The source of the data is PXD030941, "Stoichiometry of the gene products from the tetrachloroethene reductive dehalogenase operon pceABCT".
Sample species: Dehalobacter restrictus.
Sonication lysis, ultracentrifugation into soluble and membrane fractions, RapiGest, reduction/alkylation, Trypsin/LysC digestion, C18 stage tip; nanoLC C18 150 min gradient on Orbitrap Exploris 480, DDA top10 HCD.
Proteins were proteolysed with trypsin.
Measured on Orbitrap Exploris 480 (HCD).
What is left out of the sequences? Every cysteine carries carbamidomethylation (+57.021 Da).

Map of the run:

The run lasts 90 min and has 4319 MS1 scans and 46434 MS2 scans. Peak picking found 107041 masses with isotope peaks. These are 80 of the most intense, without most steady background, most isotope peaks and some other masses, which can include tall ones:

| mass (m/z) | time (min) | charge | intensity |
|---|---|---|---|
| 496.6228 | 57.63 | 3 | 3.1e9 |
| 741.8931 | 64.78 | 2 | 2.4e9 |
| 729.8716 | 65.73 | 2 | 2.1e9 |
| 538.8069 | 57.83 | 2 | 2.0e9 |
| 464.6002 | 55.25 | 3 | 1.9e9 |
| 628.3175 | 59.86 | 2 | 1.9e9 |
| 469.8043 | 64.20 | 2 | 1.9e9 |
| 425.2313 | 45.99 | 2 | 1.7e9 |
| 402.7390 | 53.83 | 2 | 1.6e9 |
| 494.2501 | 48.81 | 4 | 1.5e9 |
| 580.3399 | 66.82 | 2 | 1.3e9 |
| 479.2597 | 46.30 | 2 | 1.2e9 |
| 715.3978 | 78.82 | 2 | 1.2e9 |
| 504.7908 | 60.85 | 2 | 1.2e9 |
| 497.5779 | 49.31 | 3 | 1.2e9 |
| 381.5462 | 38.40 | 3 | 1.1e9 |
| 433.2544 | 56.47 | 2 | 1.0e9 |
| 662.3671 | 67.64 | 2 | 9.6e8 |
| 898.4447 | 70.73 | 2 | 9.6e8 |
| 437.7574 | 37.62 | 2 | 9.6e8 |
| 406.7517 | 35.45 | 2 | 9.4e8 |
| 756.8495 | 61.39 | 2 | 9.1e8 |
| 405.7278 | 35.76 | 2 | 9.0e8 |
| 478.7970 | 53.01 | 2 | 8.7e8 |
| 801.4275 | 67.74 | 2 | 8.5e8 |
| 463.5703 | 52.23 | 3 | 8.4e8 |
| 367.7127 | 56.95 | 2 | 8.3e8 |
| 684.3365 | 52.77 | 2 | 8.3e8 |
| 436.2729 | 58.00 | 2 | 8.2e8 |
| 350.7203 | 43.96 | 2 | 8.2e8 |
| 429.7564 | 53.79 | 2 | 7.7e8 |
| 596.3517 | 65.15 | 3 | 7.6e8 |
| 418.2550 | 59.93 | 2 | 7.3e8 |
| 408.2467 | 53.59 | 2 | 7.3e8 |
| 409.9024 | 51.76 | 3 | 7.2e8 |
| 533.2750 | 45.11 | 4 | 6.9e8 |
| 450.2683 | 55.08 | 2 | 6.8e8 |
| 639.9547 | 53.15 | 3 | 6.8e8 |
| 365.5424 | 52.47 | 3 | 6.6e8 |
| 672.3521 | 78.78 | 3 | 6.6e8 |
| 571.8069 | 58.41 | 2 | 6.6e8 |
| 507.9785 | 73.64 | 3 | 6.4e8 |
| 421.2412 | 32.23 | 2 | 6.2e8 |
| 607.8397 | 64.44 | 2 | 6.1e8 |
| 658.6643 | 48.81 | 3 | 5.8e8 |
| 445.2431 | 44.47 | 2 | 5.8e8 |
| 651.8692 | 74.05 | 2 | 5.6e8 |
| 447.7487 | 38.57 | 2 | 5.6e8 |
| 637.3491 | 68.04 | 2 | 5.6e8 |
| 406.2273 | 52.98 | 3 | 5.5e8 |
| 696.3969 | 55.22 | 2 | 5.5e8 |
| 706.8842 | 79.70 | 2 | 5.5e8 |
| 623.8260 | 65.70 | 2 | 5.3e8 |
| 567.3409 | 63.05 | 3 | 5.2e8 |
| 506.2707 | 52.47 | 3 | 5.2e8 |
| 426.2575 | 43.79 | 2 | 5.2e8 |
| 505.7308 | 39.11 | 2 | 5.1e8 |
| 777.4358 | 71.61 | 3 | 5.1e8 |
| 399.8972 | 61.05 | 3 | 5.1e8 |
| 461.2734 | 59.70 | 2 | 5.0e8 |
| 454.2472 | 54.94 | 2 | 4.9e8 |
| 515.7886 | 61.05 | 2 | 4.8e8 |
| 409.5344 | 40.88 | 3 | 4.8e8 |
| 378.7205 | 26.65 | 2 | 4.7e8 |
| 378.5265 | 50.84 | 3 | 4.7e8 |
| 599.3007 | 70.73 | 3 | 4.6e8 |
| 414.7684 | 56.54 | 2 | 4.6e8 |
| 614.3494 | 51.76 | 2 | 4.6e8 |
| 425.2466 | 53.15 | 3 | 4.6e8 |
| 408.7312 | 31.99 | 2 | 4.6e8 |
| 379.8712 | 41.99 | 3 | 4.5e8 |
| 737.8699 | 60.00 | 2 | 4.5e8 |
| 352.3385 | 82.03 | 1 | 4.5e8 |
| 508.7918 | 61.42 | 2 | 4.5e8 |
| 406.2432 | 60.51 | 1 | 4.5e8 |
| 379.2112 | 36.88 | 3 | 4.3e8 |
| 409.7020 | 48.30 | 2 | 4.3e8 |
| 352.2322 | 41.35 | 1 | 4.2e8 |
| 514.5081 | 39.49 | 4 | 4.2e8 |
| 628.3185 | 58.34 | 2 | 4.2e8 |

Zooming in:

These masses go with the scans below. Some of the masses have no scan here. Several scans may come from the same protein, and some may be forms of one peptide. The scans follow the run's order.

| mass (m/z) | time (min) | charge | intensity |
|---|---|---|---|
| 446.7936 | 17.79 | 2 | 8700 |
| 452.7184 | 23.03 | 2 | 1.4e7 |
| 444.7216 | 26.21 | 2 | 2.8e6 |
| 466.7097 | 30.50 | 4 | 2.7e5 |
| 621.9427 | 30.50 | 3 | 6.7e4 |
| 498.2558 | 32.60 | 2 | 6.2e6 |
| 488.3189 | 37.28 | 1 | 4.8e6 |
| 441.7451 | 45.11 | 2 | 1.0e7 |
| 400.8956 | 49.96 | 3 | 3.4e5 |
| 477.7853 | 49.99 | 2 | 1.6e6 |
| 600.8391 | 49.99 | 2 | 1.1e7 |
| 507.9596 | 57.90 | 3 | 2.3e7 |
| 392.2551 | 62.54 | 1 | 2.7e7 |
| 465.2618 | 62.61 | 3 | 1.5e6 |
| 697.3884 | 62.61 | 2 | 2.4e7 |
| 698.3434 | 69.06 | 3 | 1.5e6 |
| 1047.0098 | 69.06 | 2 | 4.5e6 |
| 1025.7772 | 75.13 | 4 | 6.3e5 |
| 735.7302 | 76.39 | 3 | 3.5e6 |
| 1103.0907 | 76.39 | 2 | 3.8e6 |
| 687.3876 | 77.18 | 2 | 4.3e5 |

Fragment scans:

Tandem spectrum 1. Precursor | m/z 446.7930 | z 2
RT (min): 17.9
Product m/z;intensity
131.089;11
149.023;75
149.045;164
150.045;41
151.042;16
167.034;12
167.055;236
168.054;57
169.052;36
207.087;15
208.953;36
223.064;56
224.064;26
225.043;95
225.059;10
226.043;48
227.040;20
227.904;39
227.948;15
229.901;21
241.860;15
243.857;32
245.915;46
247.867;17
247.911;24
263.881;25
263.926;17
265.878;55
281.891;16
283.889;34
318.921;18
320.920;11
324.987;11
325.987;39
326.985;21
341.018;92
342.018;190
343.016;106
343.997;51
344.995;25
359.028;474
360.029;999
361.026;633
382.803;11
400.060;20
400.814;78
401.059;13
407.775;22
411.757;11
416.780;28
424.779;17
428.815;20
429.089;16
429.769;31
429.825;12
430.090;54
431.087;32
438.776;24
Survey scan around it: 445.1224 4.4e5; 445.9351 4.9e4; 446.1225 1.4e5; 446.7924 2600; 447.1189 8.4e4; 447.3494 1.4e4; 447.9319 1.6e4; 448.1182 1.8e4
Fragment ions: none
Possible sequences: unassigned

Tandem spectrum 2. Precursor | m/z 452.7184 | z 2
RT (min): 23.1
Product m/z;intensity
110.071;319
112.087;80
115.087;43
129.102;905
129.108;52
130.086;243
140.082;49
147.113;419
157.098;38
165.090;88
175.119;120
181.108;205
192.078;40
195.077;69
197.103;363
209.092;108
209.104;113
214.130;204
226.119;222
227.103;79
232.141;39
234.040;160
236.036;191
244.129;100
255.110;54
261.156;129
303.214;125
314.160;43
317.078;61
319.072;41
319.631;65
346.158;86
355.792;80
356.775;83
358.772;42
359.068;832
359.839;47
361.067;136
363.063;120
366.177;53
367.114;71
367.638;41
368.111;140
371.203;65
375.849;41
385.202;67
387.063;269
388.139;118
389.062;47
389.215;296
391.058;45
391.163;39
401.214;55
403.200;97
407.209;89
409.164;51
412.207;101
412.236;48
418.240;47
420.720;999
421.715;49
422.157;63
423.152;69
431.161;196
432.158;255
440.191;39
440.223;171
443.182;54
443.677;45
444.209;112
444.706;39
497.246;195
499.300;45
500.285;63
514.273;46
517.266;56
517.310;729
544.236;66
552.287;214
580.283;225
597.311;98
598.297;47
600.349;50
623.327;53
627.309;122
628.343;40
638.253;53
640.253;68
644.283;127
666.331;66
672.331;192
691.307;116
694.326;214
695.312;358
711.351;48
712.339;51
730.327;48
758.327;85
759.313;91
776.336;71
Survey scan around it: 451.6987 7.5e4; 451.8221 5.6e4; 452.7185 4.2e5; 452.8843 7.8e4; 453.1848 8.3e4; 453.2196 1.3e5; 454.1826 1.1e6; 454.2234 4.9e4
Fragment ions: 112.09 = imm R-NH3 | 129.10 = y1-H2O | 130.09 = y1-NH3 | 147.11 = y1 | 197.10 = b2-NH3 | 214.13 = b2 | 244.13 = y2-NH3 | 261.16 = y2 | 314.16 = y6-CH4SO^2+ | 346.16 = y6^2+ | 391.16 = y3-NH3 | 401.21 = y4-CH4SO | 420.72 = precursor-CH4SO^2+ | 440.22 = b4 | 444.21 = precursor-NH3^2+ | 497.25 = b5 | 580.28 = b6-CH4SO | 627.31 = y6-CH4SO | 644.28 = b6 | 691.31 = y6 | 694.33 = b7-CH4SO | 730.33 = a7 | 758.33 = b7
Possible sequences:
1. GRPEGM[Oxidation]NK (prob. 99%)

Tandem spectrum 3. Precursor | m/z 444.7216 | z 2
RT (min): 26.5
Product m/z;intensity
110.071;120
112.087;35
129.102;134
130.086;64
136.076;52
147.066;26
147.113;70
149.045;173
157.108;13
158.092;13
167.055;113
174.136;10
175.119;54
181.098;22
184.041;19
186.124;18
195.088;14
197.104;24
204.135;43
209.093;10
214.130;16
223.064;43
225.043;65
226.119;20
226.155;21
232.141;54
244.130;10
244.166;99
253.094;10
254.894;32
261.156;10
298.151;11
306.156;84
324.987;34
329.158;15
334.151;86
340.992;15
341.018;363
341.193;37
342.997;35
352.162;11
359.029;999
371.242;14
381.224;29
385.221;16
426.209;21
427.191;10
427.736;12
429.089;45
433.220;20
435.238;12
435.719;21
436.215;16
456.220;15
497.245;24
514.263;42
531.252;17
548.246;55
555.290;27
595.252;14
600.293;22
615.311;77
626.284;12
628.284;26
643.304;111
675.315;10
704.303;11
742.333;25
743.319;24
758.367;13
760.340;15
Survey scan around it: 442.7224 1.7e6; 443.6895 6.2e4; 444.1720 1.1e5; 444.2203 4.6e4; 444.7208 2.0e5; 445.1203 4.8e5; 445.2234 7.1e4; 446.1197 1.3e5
Against scan 2, the neutral mass is about 15.99 Da lighter. Shared peaks include scan 2's b2, b5, y1 and y2. Moved by the same mass: scan 2's b6 to 628.28, b7 to 742.33, y6 to 675.32.
Fragment ions: 112.09 = imm R-NH3 | 129.10 = y1-H2O | 130.09 = y1-NH3 | 147.11 = y1 | 197.10 = b2-NH3 | 214.13 = b2 | 244.13 = y2-NH3 | 261.16 = y2 | 329.16 = y6-H2O^2+ | 435.72 = precursor-H2O^2+ | 436.22 = precursor-NH3^2+ | 497.25 = b5 | 600.29 = a6 | 628.28 = b6 | 675.32 = y6 | 742.33 = b7
Possible sequences:
1. GRPEGMNK (prob. 90%)

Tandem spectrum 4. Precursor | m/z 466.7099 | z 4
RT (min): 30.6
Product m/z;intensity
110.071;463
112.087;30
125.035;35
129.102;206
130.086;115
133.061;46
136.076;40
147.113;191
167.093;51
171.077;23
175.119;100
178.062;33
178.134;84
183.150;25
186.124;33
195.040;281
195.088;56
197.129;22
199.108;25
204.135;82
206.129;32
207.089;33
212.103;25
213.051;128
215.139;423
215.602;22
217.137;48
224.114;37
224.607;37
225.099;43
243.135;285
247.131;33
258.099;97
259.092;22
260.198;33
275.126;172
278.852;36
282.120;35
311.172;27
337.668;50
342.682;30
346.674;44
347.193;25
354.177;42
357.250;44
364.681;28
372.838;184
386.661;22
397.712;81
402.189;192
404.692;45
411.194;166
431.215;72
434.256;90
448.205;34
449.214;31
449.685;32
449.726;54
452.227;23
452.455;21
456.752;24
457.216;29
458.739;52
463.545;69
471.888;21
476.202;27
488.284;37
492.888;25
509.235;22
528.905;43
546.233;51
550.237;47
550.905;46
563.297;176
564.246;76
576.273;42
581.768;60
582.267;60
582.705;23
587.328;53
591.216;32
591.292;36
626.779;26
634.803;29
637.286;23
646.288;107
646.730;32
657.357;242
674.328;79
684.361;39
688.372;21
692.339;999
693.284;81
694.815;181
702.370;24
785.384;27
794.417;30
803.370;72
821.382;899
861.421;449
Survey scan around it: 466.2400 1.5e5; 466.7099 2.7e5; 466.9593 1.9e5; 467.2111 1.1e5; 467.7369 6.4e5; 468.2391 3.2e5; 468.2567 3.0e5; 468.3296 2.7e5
Fragment ions: 110.07 = imm H | 112.09 = imm R-NH3 | 167.09 = a2 | 175.12 = y1 | 195.09 = b2 | 282.12 = b3 | 448.21 = a5 | 452.46 = y15^4+ | 463.55 = y11^3+ | 476.20 = b5 | 488.28 = y4 | 509.24 = y12^3+ | 581.77 = y9^2+ | 582.27 = y9^2+ isotope | 637.29 = y10-H2O^2+ | 646.29 = y10^2+ | 694.82 = y11^2+
Possible sequences:
1. GHSGHPENERCDELAR (prob. 90%)

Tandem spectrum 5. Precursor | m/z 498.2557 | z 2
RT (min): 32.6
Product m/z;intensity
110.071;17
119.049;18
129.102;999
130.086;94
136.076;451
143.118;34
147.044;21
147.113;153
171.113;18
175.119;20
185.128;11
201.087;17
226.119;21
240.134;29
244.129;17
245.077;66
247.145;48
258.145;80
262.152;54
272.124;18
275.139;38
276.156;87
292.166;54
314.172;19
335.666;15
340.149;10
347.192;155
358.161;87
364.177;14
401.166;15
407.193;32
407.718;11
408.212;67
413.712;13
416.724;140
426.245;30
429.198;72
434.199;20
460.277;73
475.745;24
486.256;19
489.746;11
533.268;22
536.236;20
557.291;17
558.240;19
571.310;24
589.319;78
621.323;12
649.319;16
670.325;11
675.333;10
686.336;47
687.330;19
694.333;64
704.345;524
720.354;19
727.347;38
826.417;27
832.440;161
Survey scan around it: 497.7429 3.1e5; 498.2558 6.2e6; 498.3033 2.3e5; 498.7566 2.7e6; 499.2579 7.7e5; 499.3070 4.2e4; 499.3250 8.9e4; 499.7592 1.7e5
Fragment ions: 129.10 = y1-H2O | 130.09 = y1-NH3 | 136.08 = imm Y | 147.11 = y1 | 185.13 = IA internal | 201.09 = AE internal | 244.13 = KD internal | 245.08 = DE internal | 258.15 = y2-H2O | 275.14 = b2-NH3 | 276.16 = y2 | 292.17 = b2 | 314.17 = EIA internal | 340.15 = DEI-H2O internal | 347.19 = y3 | 358.16 = DEI internal | 407.19 = b3 | 407.72 = y7-H2O^2+ | 408.21 = y7-NH3^2+ | 416.72 = y7^2+ | 429.20 = DEIA internal | 460.28 = y4 | 486.26 = KDEI internal | 489.75 = precursor-NH3^2+ | 536.24 = b4 | 571.31 = y5-H2O | 589.32 = y5 | 621.32 = a5 | 649.32 = b5 | 686.34 = y6-H2O | 704.35 = y6 | 720.35 = b6 | 832.44 = y7
Possible sequences:
1. YKDEIAEK (prob. 99%)
Probably co-isolated: AVVGHVGDSR, 2+, precursor 498.76. Ions: 171.11 = b2 | 175.12 = y1 | 262.15 = y2 | 434.20 = y4 | 533.27 = y5 | 670.33 = y6 | 727.35 = y7 | 826.42 = y8

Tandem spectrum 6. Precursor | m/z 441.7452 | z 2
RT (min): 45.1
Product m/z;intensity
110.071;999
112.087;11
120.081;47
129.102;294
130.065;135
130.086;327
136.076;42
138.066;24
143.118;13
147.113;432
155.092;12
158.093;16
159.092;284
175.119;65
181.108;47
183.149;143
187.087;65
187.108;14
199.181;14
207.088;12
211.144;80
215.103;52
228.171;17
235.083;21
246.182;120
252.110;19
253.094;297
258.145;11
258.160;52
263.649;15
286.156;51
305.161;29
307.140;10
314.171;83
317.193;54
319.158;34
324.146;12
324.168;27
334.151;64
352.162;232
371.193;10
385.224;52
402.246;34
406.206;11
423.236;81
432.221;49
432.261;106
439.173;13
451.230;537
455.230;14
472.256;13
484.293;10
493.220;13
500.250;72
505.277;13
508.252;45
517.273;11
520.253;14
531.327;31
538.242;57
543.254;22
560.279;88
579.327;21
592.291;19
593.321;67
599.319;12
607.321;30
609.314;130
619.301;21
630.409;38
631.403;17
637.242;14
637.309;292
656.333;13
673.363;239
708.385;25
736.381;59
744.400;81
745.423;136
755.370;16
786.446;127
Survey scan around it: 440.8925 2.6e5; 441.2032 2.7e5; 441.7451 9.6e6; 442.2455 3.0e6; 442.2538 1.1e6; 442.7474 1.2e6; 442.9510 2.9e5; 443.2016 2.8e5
Fragment ions: 110.07 = imm H | 129.10 = y1-H2O | 130.09 = y1-NH3 | 147.11 = y1 | 159.09 = imm W | 187.11 = DV-CO internal | 215.10 = DV internal | 228.17 = y2-H2O | 235.08 = b2-H2O | 246.18 = y2 | 253.09 = b2 | 258.16 = VW-CO internal | 286.16 = VW internal | 314.17 = DVV internal | 319.16 = b5^2+ | 324.17 = a3 | 334.15 = b3-H2O | 352.16 = b3 | 385.22 = VVW internal | 423.24 = a4 | 432.26 = y3 | 451.23 = b4 | 484.29 = VVWV internal | 500.25 = DVVW internal | 531.33 = y4 | 609.31 = a5 | 619.30 = b5-H2O | 637.31 = b5 | 708.39 = a6 | 736.38 = b6 | 745.42 = y6
Possible sequences:
1. HDVVWVK (prob. 99%)

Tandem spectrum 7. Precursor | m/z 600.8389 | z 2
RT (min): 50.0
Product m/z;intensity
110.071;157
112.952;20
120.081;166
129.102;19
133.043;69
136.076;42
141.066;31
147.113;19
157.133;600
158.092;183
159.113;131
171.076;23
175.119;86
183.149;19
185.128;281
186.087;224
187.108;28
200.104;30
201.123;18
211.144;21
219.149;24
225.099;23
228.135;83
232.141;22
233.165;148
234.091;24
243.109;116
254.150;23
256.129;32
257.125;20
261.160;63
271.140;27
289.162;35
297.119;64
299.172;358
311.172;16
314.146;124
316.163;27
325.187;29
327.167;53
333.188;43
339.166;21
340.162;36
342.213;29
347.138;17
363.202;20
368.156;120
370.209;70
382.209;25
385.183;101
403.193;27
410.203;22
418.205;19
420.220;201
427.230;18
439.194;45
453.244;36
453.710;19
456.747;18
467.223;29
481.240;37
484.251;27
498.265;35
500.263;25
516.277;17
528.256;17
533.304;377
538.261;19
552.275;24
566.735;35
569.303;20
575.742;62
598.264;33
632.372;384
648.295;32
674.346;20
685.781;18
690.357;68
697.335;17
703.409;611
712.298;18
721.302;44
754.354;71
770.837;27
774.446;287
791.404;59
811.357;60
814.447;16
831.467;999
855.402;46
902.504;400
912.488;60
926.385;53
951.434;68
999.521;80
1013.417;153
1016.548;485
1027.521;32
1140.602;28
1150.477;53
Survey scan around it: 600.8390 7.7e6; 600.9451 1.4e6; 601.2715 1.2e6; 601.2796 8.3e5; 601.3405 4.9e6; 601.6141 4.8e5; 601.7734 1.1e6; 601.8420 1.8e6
Fragment ions: 157.13 = a2 | 158.09 = y1-NH3 | 175.12 = y1 | 185.13 = b2 | 186.09 = NA internal | 200.10 = AGA internal | 201.12 = IS internal | 228.14 = IN internal | 232.14 = y2 | 243.11 = NAG internal | 271.14 = AGAA internal | 299.17 = b3 | 314.15 = NAGA internal | 316.16 = y3-NH3 | 333.19 = y3 | 342.21 = a4 | 370.21 = b4 | 403.19 = y4-NH3 | 410.20 = b5-NH3 | 420.22 = y4 | 427.23 = b5 | 481.24 = b6-NH3 | 498.27 = b6 | 500.26 = y11-NH3^2+ | 516.28 = y5-NH3 | 533.30 = y5 | 552.28 = b7-NH3 | 569.30 = b7 | 632.37 = y6 | 703.41 = y7 | 774.45 = y8 | 814.45 = y9-NH3 | 831.47 = y9 | 902.50 = y10 | 999.52 = y11-NH3 | 1016.55 = y11
Possible sequences:
1. AINAGAAVISTGR (prob. 99%)
Probably co-isolated: SVCTGVEM[Oxidation]FR, 2+, precursor 601.27. Ions: 187.11 = b2 | 347.14 = b3 | 598.26 = y4 | 697.34 = y5 | 754.35 = y6 | 855.40 = y7

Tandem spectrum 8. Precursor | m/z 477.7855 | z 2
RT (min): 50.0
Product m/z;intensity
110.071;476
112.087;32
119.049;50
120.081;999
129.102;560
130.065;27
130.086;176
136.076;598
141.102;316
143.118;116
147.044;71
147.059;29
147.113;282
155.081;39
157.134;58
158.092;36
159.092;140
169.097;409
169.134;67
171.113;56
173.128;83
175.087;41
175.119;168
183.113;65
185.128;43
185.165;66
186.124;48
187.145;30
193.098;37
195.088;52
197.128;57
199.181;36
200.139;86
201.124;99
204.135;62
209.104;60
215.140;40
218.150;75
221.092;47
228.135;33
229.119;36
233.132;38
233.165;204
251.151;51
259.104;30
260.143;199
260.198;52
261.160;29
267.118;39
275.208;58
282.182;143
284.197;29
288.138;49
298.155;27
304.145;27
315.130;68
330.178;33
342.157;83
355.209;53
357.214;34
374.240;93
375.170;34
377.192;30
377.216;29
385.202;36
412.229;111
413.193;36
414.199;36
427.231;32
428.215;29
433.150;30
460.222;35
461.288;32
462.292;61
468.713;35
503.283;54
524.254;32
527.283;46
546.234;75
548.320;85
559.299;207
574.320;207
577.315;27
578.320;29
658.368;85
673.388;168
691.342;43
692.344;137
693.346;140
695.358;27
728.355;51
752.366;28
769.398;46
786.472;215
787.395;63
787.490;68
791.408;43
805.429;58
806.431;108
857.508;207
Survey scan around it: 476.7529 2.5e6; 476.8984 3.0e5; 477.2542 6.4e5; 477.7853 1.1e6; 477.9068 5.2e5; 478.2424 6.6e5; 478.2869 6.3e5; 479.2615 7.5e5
Fragment ions: 129.10 = y1-H2O | 130.09 = y1-NH3 | 141.10 = a2 | 147.11 = y1 | 169.10 = b2 | 260.20 = y2 | 282.18 = b3 | 284.20 = ALV internal | 315.13 = AEN internal | 357.21 = y3-NH3 | 374.24 = y3 | 414.20 = VAEN internal | 428.22 = AENL internal | 503.28 = y4 | 574.32 = y5 | 673.39 = y6 | 786.47 = y7 | 857.51 = y8
Possible sequences:
1. PALVAENLK (prob. 99%)

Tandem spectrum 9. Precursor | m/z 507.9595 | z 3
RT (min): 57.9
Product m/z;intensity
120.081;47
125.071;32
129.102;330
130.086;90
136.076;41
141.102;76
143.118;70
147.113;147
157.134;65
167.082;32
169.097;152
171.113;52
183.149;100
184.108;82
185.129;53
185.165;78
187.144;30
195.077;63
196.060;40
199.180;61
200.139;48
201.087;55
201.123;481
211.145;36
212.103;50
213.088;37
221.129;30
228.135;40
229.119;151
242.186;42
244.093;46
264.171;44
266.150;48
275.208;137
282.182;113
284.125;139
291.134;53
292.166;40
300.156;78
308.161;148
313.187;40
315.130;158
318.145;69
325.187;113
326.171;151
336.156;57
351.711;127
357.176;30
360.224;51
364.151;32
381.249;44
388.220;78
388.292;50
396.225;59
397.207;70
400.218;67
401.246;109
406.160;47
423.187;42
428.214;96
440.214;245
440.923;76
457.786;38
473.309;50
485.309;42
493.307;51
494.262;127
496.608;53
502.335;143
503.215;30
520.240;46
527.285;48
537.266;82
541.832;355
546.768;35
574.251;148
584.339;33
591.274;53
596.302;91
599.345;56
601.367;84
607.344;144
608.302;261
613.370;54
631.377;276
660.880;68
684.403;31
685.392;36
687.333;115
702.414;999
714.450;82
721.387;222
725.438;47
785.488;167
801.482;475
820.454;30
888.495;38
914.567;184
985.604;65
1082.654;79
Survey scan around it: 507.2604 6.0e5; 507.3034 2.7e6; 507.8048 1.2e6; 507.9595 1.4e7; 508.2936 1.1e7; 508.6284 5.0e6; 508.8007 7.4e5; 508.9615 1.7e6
Fragment ions: 129.10 = y1-H2O | 130.09 = y1-NH3 | 141.10 = PA-CO internal | 143.12 = VA-CO internal | 147.11 = y1 | 157.13 = AL-CO internal | 169.10 = PA internal | 171.11 = VA internal | 183.15 = PI-CO internal | 184.11 = a2 | 185.13 = AL internal | 195.08 = b2-NH3 | 200.14 = NL-CO internal | 201.09 = AE internal | 201.12 = ID-CO internal | 211.15 = PI internal | 212.10 = b2 | 213.09 = DP internal | 228.14 = NL internal | 229.12 = ID internal | 242.19 = LK internal | 244.09 = EN internal | 275.21 = y2 | 282.18 = PAL internal | 284.13 = DPA internal | 300.16 = VAE internal | 308.16 = b3-NH3 | 315.13 = AEN internal | 325.19 = b3 | 326.17 = PID internal | 351.71 = y6^2+ | 357.18 = ENL internal | 381.25 = PALV internal | 388.29 = y3 | 397.21 = IDPA internal | 401.25 = y7^2+ | 423.19 = b4-NH3 | 428.21 = AENL internal | 440.21 = b4 | 457.79 = y8^2+ | 485.31 = y4-NH3 | 493.31 = y9^2+ | 494.26 = PIDPA internal | 502.34 = y4 | 520.24 = b5-NH3 | 537.27 = b5 | 541.83 = y10^2+ | 591.27 = b6-NH3 | 599.35 = y11^2+ | 607.34 = PIDPAL internal | 608.30 = b6 | 613.37 = y5-H2O | 631.38 = y5 | 684.40 = y6-H2O | 685.39 = y6-NH3 | 702.41 = y6 | 721.39 = b7 | 801.48 = y7 | 820.45 = b8 | 914.57 = y8 | 985.60 = y9 | 1082.65 = y10
Possible sequences:
1. NPIDPALVAENLKK (prob. 99%)

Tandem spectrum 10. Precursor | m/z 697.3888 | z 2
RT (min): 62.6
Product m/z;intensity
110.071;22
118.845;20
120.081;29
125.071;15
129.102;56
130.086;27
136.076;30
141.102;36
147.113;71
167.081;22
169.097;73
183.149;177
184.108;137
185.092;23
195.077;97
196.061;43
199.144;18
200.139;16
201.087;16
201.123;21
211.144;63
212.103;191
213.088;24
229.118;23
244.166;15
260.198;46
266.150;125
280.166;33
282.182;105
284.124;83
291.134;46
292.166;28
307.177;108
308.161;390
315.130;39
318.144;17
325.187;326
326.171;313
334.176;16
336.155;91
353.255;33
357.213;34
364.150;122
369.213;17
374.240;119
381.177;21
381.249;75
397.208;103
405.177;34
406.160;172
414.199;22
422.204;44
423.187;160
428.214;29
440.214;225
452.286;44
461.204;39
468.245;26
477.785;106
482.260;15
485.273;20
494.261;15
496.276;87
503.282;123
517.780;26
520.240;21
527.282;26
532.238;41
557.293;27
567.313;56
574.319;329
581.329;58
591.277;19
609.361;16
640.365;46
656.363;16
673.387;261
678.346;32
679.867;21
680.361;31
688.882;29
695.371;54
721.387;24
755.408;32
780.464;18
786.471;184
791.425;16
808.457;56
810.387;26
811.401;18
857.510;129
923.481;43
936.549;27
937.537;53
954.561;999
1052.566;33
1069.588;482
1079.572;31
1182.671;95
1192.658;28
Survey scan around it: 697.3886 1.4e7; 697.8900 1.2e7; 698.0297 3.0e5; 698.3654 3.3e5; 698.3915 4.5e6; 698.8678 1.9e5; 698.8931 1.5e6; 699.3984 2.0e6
Against scan 9, the neutral mass is about 128.09 Da lighter. Shared peaks include that scan's b2, b3, b4, b7 and y1. Shifted by that mass: scan 9's y3 to 260.20 (y2 here), y4 to 374.24 (y3 here), y5 to 503.28 (y4 here), y6 to 574.32 (y5 here), y7 to 673.39 (y6 here).
Fragment ions: 129.10 = y1-H2O | 130.09 = y1-NH3 | 141.10 = PA-CO internal | 147.11 = y1 | 169.10 = PA internal | 184.11 = a2 | 185.09 = DP-CO internal | 195.08 = b2-NH3 | 201.09 = AE internal | 201.12 = ID-CO internal | 212.10 = b2 | 213.09 = DP internal | 229.12 = ID internal | 260.20 = y2 | 284.12 = DPA internal | 307.18 = b3-H2O | 308.16 = b3-NH3 | 315.13 = AEN internal | 325.19 = b3 | 326.17 = PID internal | 357.21 = y3-NH3 | 374.24 = y3 | 381.25 = PALV internal | 397.21 = IDPA internal | 414.20 = VAEN internal | 422.20 = b4-H2O | 423.19 = b4-NH3 | 428.21 = AENL internal | 440.21 = b4 | 452.29 = PALVA internal | 477.79 = y9^2+ | 485.27 = y4-H2O | 494.26 = PIDPA internal | 503.28 = y4 | 520.24 = b5-NH3 | 557.29 = y5-NH3 | 574.32 = y5 | 581.33 = PALVAE internal | 591.28 = b6-NH3 | 640.37 = y12^2+ | 656.36 = y6-NH3 | 673.39 = y6 | 721.39 = b7 | 786.47 = y7 | 857.51 = y8 | 936.55 = y9-H2O | 937.54 = y9-NH3 | 954.56 = y9 | 1052.57 = y10-NH3 | 1069.59 = y10 | 1182.67 = y11
Possible sequences:
1. NPIDPALVAENLK (prob. 99%)
Probably co-isolated: LPAEGNLIIWHDDPNIDR, 3+, precursor 696.69. Ions: 211.14 = b2 | 282.18 = b3 | 468.25 = b5 | 695.37 = b7 | 808.46 = b8

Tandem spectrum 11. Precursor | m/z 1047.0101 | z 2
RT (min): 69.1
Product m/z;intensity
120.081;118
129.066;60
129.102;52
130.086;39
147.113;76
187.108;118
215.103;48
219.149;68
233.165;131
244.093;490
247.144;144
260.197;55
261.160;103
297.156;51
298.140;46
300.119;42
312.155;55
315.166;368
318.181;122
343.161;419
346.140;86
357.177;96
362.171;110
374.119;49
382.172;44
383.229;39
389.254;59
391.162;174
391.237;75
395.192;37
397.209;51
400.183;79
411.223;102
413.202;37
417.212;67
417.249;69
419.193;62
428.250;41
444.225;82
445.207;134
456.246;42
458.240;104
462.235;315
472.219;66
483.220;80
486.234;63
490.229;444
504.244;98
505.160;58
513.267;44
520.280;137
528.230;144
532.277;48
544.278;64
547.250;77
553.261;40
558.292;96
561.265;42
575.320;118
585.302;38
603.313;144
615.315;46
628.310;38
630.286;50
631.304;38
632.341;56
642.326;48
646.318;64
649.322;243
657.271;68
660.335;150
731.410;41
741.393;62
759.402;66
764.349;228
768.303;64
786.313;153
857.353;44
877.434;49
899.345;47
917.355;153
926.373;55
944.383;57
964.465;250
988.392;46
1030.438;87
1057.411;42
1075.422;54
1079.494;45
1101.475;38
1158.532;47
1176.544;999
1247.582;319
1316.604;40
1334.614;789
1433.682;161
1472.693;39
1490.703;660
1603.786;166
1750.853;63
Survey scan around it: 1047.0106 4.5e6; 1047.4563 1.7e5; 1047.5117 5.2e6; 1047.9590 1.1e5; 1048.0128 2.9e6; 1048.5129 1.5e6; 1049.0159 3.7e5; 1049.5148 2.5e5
Fragment ions: 120.08 = imm F | 129.07 = b2 | 129.10 = y1-H2O | 130.09 = y1-NH3 | 147.11 = y1 | 187.11 = VS internal | 215.10 = DV internal | 219.15 = VF-CO internal | 233.17 = FI-CO internal | 244.09 = b3 | 247.14 = VF internal | 260.20 = y2 | 261.16 = FI internal | 300.12 = PDS internal | 315.17 = a4 | 318.18 = FIG internal | 343.16 = b4 | 362.17 = DVF internal | 374.12 = DEE internal | 391.24 = y3 | 413.20 = PDSI internal | 417.25 = VFIG internal | 462.24 = a5 | 472.22 = b5-H2O | 490.23 = b5 | 505.16 = DEEM internal | 520.28 = y4 | 528.23 = PDSID internal | 575.32 = a6 | 585.30 = b6-H2O | 603.31 = b6 | 632.34 = a7 | 642.33 = b7-H2O | 649.32 = y5 | 657.27 = PDSIDE internal | 660.34 = b7 | 731.41 = a8 | 741.39 = b8-H2O | 759.40 = b8 | 764.35 = y6 | 877.43 = y7 | 964.47 = y8 | 1079.49 = y9 | 1158.53 = y10-H2O | 1176.54 = y10 | 1247.58 = y11 | 1316.60 = y12-H2O | 1334.61 = y12 | 1433.68 = y13 | 1472.69 = y14-H2O | 1490.70 = y14 | 1603.79 = y15 | 1750.85 = y16
Possible sequences:
1. GADVFIGVSAPDSIDEEMIK (prob. 99%)

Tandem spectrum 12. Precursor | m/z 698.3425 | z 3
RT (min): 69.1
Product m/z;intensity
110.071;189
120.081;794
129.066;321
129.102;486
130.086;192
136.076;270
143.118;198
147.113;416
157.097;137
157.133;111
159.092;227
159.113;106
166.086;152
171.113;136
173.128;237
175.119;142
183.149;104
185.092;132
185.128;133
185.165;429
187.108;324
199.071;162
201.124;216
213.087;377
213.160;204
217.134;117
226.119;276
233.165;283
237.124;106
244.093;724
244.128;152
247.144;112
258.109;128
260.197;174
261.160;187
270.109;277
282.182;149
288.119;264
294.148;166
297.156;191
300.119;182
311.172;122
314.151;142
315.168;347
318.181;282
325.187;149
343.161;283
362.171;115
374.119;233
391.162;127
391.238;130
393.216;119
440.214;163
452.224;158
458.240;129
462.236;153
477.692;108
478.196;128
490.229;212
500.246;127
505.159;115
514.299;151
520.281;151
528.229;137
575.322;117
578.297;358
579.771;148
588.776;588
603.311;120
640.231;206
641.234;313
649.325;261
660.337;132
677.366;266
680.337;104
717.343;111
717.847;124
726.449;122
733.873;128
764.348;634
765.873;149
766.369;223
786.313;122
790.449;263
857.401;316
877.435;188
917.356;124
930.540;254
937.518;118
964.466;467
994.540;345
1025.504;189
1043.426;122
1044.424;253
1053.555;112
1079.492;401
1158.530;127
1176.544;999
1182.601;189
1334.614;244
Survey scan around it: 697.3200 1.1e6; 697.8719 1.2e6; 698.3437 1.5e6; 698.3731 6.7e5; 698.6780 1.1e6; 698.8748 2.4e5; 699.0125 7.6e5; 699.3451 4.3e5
Same neutral mass as scan 11, at another charge and at about the same time. Recurring here: that scan's y4, y5, y6, y7, y8, y9, y10 and y12.
Fragment ions: 120.08 = imm F | 129.07 = b2 | 129.10 = y1-H2O | 130.09 = y1-NH3 | 147.11 = y1 | 226.12 = GVS-H2O internal | 244.09 = b3 | 244.13 = GVS internal | 260.20 = y2 | 300.12 = PDS internal | 315.17 = a4 | 318.18 = FIG internal | 343.16 = b4 | 362.17 = DVF internal | 374.12 = DEE internal | 391.24 = y3 | 462.24 = a5 | 490.23 = b5 | 505.16 = DEEM internal | 520.28 = y4 | 528.23 = PDSID internal | 575.32 = a6 | 579.77 = y10-H2O^2+ | 588.78 = y10^2+ | 603.31 = b6 | 649.33 = y5 | 660.34 = b7 | 717.34 = y13^2+ | 717.85 = y13^2+ isotope | 764.35 = y6 | 877.44 = y7 | 964.47 = y8 | 1079.49 = y9 | 1158.53 = y10-H2O | 1176.54 = y10 | 1334.61 = y12
Possible sequences:
1. GADVFIGVSAPDSIDEEMIK (prob. 99%)
Probably co-isolated: ESALGFLVGQVM[Oxidation]K, 2+, precursor 697.87. Ions: 288.12 = b3 | 294.15 = y2 | 393.22 = y3 | 578.30 = y5 | 677.37 = y6 | 790.45 = y7 | 937.52 = y8 | 994.54 = y9

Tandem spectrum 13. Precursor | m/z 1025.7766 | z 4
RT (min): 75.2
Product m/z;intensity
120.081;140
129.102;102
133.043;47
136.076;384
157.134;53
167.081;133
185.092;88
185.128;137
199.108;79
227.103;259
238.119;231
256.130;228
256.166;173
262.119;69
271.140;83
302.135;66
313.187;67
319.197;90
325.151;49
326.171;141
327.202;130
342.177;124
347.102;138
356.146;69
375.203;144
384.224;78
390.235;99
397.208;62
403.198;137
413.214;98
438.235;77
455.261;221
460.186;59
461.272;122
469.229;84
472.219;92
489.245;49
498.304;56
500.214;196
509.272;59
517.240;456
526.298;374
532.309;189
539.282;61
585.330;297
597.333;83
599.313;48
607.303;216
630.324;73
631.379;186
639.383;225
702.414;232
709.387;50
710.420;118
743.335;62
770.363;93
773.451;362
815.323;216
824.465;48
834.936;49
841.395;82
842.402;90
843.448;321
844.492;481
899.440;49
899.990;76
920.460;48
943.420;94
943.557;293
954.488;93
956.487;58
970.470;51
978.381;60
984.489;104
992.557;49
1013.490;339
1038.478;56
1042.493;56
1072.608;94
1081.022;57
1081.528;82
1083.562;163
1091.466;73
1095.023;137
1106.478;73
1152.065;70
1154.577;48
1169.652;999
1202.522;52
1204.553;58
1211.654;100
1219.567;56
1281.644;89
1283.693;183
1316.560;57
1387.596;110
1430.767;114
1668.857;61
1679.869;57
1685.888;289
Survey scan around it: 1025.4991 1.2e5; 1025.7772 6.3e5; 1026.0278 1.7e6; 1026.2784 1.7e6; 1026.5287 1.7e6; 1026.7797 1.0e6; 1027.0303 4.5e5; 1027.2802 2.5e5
Fragment ions: 120.08 = imm F | 129.10 = y1-H2O | 133.04 = imm C(cam) | 136.08 = imm Y | 157.13 = a2 | 167.08 = PS-H2O internal | 185.09 = PS internal | 185.13 = b2 | 199.11 = PE-CO internal | 227.10 = PE internal | 238.12 = PSA-H2O internal | 256.13 = PSA internal | 256.17 = b3 | 262.12 = FN internal | 271.14 = AAQ internal | 313.19 = QAI internal | 319.20 = y3 | 326.17 = PEV internal | 327.20 = b4 | 342.18 = AAAQ internal | 347.10 = CAD internal | 356.15 = PEE internal | 384.22 = AQAI internal | 390.24 = y4 | 397.21 = PEVA internal | 403.20 = PSAF internal | 438.24 = b5-NH3 | 455.26 = b5 | 460.19 = LCAD internal | 461.27 = y5 | 469.23 = PEEL internal | 498.30 = a6 | 509.27 = b6-NH3 | 517.24 = PSAFN internal | 526.30 = b6 | 532.31 = y6 | 539.28 = PEVAAA internal | 585.33 = y13^2+ | 597.33 = b12-H2O^2+ | 631.38 = y7 | 639.38 = b7 | 702.41 = y8 | 710.42 = b8 | 773.45 = y9 | 824.47 = b9 | 834.94 = y18-NH3^2+ | 843.45 = y18^2+ | 844.49 = y10 | 899.99 = y19^2+ | 920.46 = b17^2+ | 943.56 = y11 | 984.49 = b10 | 1013.49 = b19^2+ | 1072.61 = y12 | 1083.56 = b11 | 1095.02 = b20^2+ | 1154.58 = y33^3+ | 1169.65 = y13 | 1211.65 = b12 | 1283.69 = y14 | 1430.77 = y15 | 1668.86 = y18-NH3 | 1679.87 = b16 | 1685.89 = y18
Possible sequences:
1. IAAAQAIANCVKPEELCADYIIPSAFNPEVAAAVAAATAK (prob. 99%)

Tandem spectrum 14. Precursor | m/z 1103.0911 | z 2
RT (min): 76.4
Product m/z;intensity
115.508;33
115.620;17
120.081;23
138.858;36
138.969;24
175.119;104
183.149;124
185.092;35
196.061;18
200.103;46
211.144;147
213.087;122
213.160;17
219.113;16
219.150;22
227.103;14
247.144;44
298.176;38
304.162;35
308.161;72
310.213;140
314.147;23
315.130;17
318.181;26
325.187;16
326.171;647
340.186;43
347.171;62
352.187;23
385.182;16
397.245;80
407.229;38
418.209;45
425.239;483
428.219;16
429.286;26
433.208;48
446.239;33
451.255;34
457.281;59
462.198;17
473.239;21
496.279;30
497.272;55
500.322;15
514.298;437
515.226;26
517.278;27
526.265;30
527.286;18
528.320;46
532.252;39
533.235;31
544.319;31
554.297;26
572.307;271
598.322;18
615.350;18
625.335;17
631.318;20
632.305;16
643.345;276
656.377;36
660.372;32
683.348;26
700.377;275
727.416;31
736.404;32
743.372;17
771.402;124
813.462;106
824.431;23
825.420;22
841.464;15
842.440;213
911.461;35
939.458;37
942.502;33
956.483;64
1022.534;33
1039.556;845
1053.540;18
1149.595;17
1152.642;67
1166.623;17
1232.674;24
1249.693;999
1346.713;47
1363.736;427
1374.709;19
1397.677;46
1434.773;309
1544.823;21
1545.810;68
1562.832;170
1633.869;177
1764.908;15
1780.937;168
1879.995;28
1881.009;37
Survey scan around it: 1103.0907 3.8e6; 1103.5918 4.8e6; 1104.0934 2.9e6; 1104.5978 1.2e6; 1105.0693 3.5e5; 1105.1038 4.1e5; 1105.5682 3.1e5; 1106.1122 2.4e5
Fragment ions: 120.08 = imm F | 175.12 = y1 | 183.15 = PI-CO internal | 185.09 = a2 | 200.10 = AQ internal | 211.14 = PI internal | 213.09 = b2 | 213.16 = IV internal | 219.11 = FA internal | 219.15 = VF-CO internal | 227.10 = PE internal | 247.14 = VF internal | 298.18 = a3 | 304.16 = y2 | 308.16 = b3-H2O | 310.21 = PIV internal | 314.15 = QAN internal | 318.18 = VFA internal | 325.19 = NPI internal | 326.17 = b3 | 340.19 = IPE internal | 347.17 = FAQ internal | 385.18 = AQAN internal | 397.25 = a4 | 407.23 = b4-H2O | 418.21 = FAQA internal | 425.24 = b4 | 446.24 = VFAQ internal | 457.28 = PIVF internal | 497.27 = y4-NH3 | 514.30 = y4 | 526.27 = PEIW internal | 528.32 = PIVFA internal | 554.30 = b5-H2O | 572.31 = b5 | 615.35 = a6 | 625.34 = b6-H2O | 643.35 = b6 | 656.38 = PIVFAQ internal | 683.35 = y5-NH3 | 700.38 = y5 | 736.40 = PIPEIW internal | 771.40 = b7 | 813.46 = y6 | 824.43 = b8-H2O | 825.42 = b8-NH3 | 842.44 = b8 | 939.46 = b9-NH3 | 942.50 = y7 | 956.48 = b9 | 1022.53 = y8-NH3 | 1039.56 = y8 | 1053.54 = b10 | 1149.60 = b11-NH3 | 1152.64 = y9 | 1166.62 = b11 | 1232.67 = y10-NH3 | 1249.69 = y10 | 1346.71 = y11-NH3 | 1363.74 = y11 | 1374.71 = b13-H2O | 1434.77 = y12 | 1544.82 = y13-H2O | 1545.81 = y13-NH3 | 1562.83 = y13 | 1633.87 = y14 | 1780.94 = y15 | 1880.00 = y16 | 1881.01 = y16 isotope
Possible sequences:
1. DPIVFAQANPIPEIWPIER (prob. 99%)

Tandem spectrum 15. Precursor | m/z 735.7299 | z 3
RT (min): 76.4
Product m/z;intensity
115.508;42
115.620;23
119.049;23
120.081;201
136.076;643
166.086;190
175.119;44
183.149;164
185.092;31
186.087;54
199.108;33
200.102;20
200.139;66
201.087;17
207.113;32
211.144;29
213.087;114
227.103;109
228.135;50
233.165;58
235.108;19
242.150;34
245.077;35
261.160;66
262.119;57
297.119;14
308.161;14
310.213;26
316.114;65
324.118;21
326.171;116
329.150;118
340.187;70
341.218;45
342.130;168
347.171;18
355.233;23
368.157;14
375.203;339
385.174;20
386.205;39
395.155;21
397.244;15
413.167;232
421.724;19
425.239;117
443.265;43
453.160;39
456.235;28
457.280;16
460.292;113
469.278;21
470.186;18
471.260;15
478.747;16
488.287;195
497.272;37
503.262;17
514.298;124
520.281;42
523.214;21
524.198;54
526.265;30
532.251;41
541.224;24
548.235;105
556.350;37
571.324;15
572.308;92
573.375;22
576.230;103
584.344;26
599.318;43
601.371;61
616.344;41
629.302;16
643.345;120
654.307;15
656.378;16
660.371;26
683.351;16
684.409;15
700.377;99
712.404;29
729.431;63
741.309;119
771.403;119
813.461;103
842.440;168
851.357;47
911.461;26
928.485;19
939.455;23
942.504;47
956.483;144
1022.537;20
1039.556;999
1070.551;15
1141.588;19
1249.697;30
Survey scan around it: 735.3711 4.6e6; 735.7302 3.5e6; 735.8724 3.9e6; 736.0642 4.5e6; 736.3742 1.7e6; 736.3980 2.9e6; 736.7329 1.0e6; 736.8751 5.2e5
Same neutral mass as scan 14, in a different charge state and at about the same time. The peaks in common include that scan's b9, y1, y4, y5, y6, y7, y8 and y10.
Fragment ions: 120.08 = imm F | 175.12 = y1 | 185.09 = a2 | 213.09 = b2 | 308.16 = b3-H2O | 310.21 = PIV internal | 326.17 = b3 | 340.19 = IPE internal | 347.17 = FAQ internal | 397.24 = a4 | 425.24 = b4 | 457.28 = PIVF internal | 497.27 = y4-NH3 | 514.30 = y4 | 520.28 = y8^2+ | 526.27 = PEIW internal | 572.31 = b5 | 616.34 = y10-H2O^2+ | 643.35 = b6 | 656.38 = PIVFAQ internal | 683.35 = y5-NH3 | 700.38 = y5 | 771.40 = b7 | 813.46 = y6 | 842.44 = b8 | 928.49 = a9 | 939.46 = b9-NH3 | 942.50 = y7 | 956.48 = b9 | 1022.54 = y8-NH3 | 1039.56 = y8 | 1249.70 = y10
Possible sequences:
1. DPIVFAQANPIPEIWPIER (prob. 99%)

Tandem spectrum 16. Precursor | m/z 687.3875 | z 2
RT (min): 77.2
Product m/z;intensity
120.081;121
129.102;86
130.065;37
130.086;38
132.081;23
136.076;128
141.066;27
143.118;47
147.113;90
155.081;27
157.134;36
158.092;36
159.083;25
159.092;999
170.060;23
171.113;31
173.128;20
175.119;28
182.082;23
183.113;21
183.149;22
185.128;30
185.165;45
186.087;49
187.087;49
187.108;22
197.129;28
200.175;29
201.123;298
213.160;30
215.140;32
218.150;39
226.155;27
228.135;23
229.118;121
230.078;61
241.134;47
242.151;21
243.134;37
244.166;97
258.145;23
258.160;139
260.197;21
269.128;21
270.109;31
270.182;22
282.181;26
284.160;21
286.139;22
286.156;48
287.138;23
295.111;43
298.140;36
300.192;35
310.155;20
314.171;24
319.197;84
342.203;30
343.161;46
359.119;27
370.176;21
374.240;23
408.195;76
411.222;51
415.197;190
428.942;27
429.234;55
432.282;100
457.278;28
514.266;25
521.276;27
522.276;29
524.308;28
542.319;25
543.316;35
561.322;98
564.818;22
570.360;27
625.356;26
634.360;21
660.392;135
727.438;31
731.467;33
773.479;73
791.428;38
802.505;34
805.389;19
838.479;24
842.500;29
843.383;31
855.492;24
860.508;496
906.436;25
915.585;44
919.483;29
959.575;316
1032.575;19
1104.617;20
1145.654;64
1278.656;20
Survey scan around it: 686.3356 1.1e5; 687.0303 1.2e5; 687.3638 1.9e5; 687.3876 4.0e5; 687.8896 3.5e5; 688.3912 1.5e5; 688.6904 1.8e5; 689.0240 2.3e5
Fragment ions: 129.10 = y1-H2O | 130.09 = y1-NH3 | 147.11 = y1 | 159.09 = imm W | 185.17 = LV-CO internal | 187.11 = VS internal | 197.13 = LT-H2O internal | 201.12 = a2 | 213.16 = LV internal | 215.14 = LT internal | 218.15 = y2 | 229.12 = b2 | 243.13 = EL internal | 258.16 = WV-CO internal | 282.18 = VSL-H2O internal | 286.16 = WV internal | 300.19 = VSL internal | 319.20 = y3 | 342.20 = LVE internal | 415.20 = b3 | 429.23 = SLVE internal | 432.28 = y4 | 514.27 = b4 | 543.32 = y5-H2O | 561.32 = y5 | 564.82 = y10-NH3^2+ | 660.39 = y6 | 773.48 = y7 | 842.50 = y8-H2O | 860.51 = y8 | 959.58 = y9 | 1145.65 = y10
Possible sequences:
1. DLWVSLVELTAK (prob. 99%)

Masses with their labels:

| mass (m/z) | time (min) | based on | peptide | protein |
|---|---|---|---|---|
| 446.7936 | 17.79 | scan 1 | not assigned | - |
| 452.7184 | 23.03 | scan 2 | GRPEGM[Oxidation]NK | NAD-dependent malic enzyme (A0A857DG73) |
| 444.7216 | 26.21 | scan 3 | GRPEGMNK | NAD-dependent malic enzyme (A0A857DG73) |
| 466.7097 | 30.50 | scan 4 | GHSGHPENERCDELAR | rnhA |
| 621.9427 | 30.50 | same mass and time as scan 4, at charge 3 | GHSGHPENERCDELAR | rnhA |
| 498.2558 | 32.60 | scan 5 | YKDEIAEK | NAD-dependent malic enzyme (A0A857DG73) |
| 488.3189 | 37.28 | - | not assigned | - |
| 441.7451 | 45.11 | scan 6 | HDVVWVK | rnhA |
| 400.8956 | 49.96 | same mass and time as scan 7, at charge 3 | AINAGAAVISTGR | NAD-dependent malic enzyme (A0A857DG73) |
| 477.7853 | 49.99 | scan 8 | PALVAENLK | NAD-dependent malic enzyme (A0A857DG73) |
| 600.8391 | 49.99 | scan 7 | AINAGAAVISTGR | NAD-dependent malic enzyme (A0A857DG73) |
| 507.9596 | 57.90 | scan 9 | NPIDPALVAENLKK | NAD-dependent malic enzyme (A0A857DG73) |
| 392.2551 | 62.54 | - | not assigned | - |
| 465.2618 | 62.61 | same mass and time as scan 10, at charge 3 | NPIDPALVAENLK | NAD-dependent malic enzyme (A0A857DG73) |
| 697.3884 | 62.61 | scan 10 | NPIDPALVAENLK | NAD-dependent malic enzyme (A0A857DG73) |
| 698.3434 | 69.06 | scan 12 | GADVFIGVSAPDSIDEEMIK | NAD-dependent malic enzyme (A0A857DG73) |
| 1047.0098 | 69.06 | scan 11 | GADVFIGVSAPDSIDEEMIK | NAD-dependent malic enzyme (A0A857DG73) |
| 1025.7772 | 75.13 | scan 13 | IAAAQAIANCVKPEELCADYIIPSAFNPEVAAAVAAATAK | NAD-dependent malic enzyme (A0A857DG73) |
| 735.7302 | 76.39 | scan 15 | DPIVFAQANPIPEIWPIER | NAD-dependent malic enzyme (A0A857DG73) |
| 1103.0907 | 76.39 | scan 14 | DPIVFAQANPIPEIWPIER | NAD-dependent malic enzyme (A0A857DG73) |
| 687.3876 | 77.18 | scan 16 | DLWVSLVELTAK | rnhA |

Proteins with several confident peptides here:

- Scans 2, 3, 5, 7, 8, 9, 10, 11, 12, 13, 14 and 15: 9 peptides of NAD-dependent malic enzyme (GQ588_06390, A0A857DG73). These scans cover residues 229-244, 260-279, 284-315, 349-388 and 398-411 of its 418 residues.
- Scans 4, 6 and 16: 3 peptides of Ribonuclease H (rnhA, A0A857DIW3). These scans cover residues 104-122 and 125-140 of its 148 residues.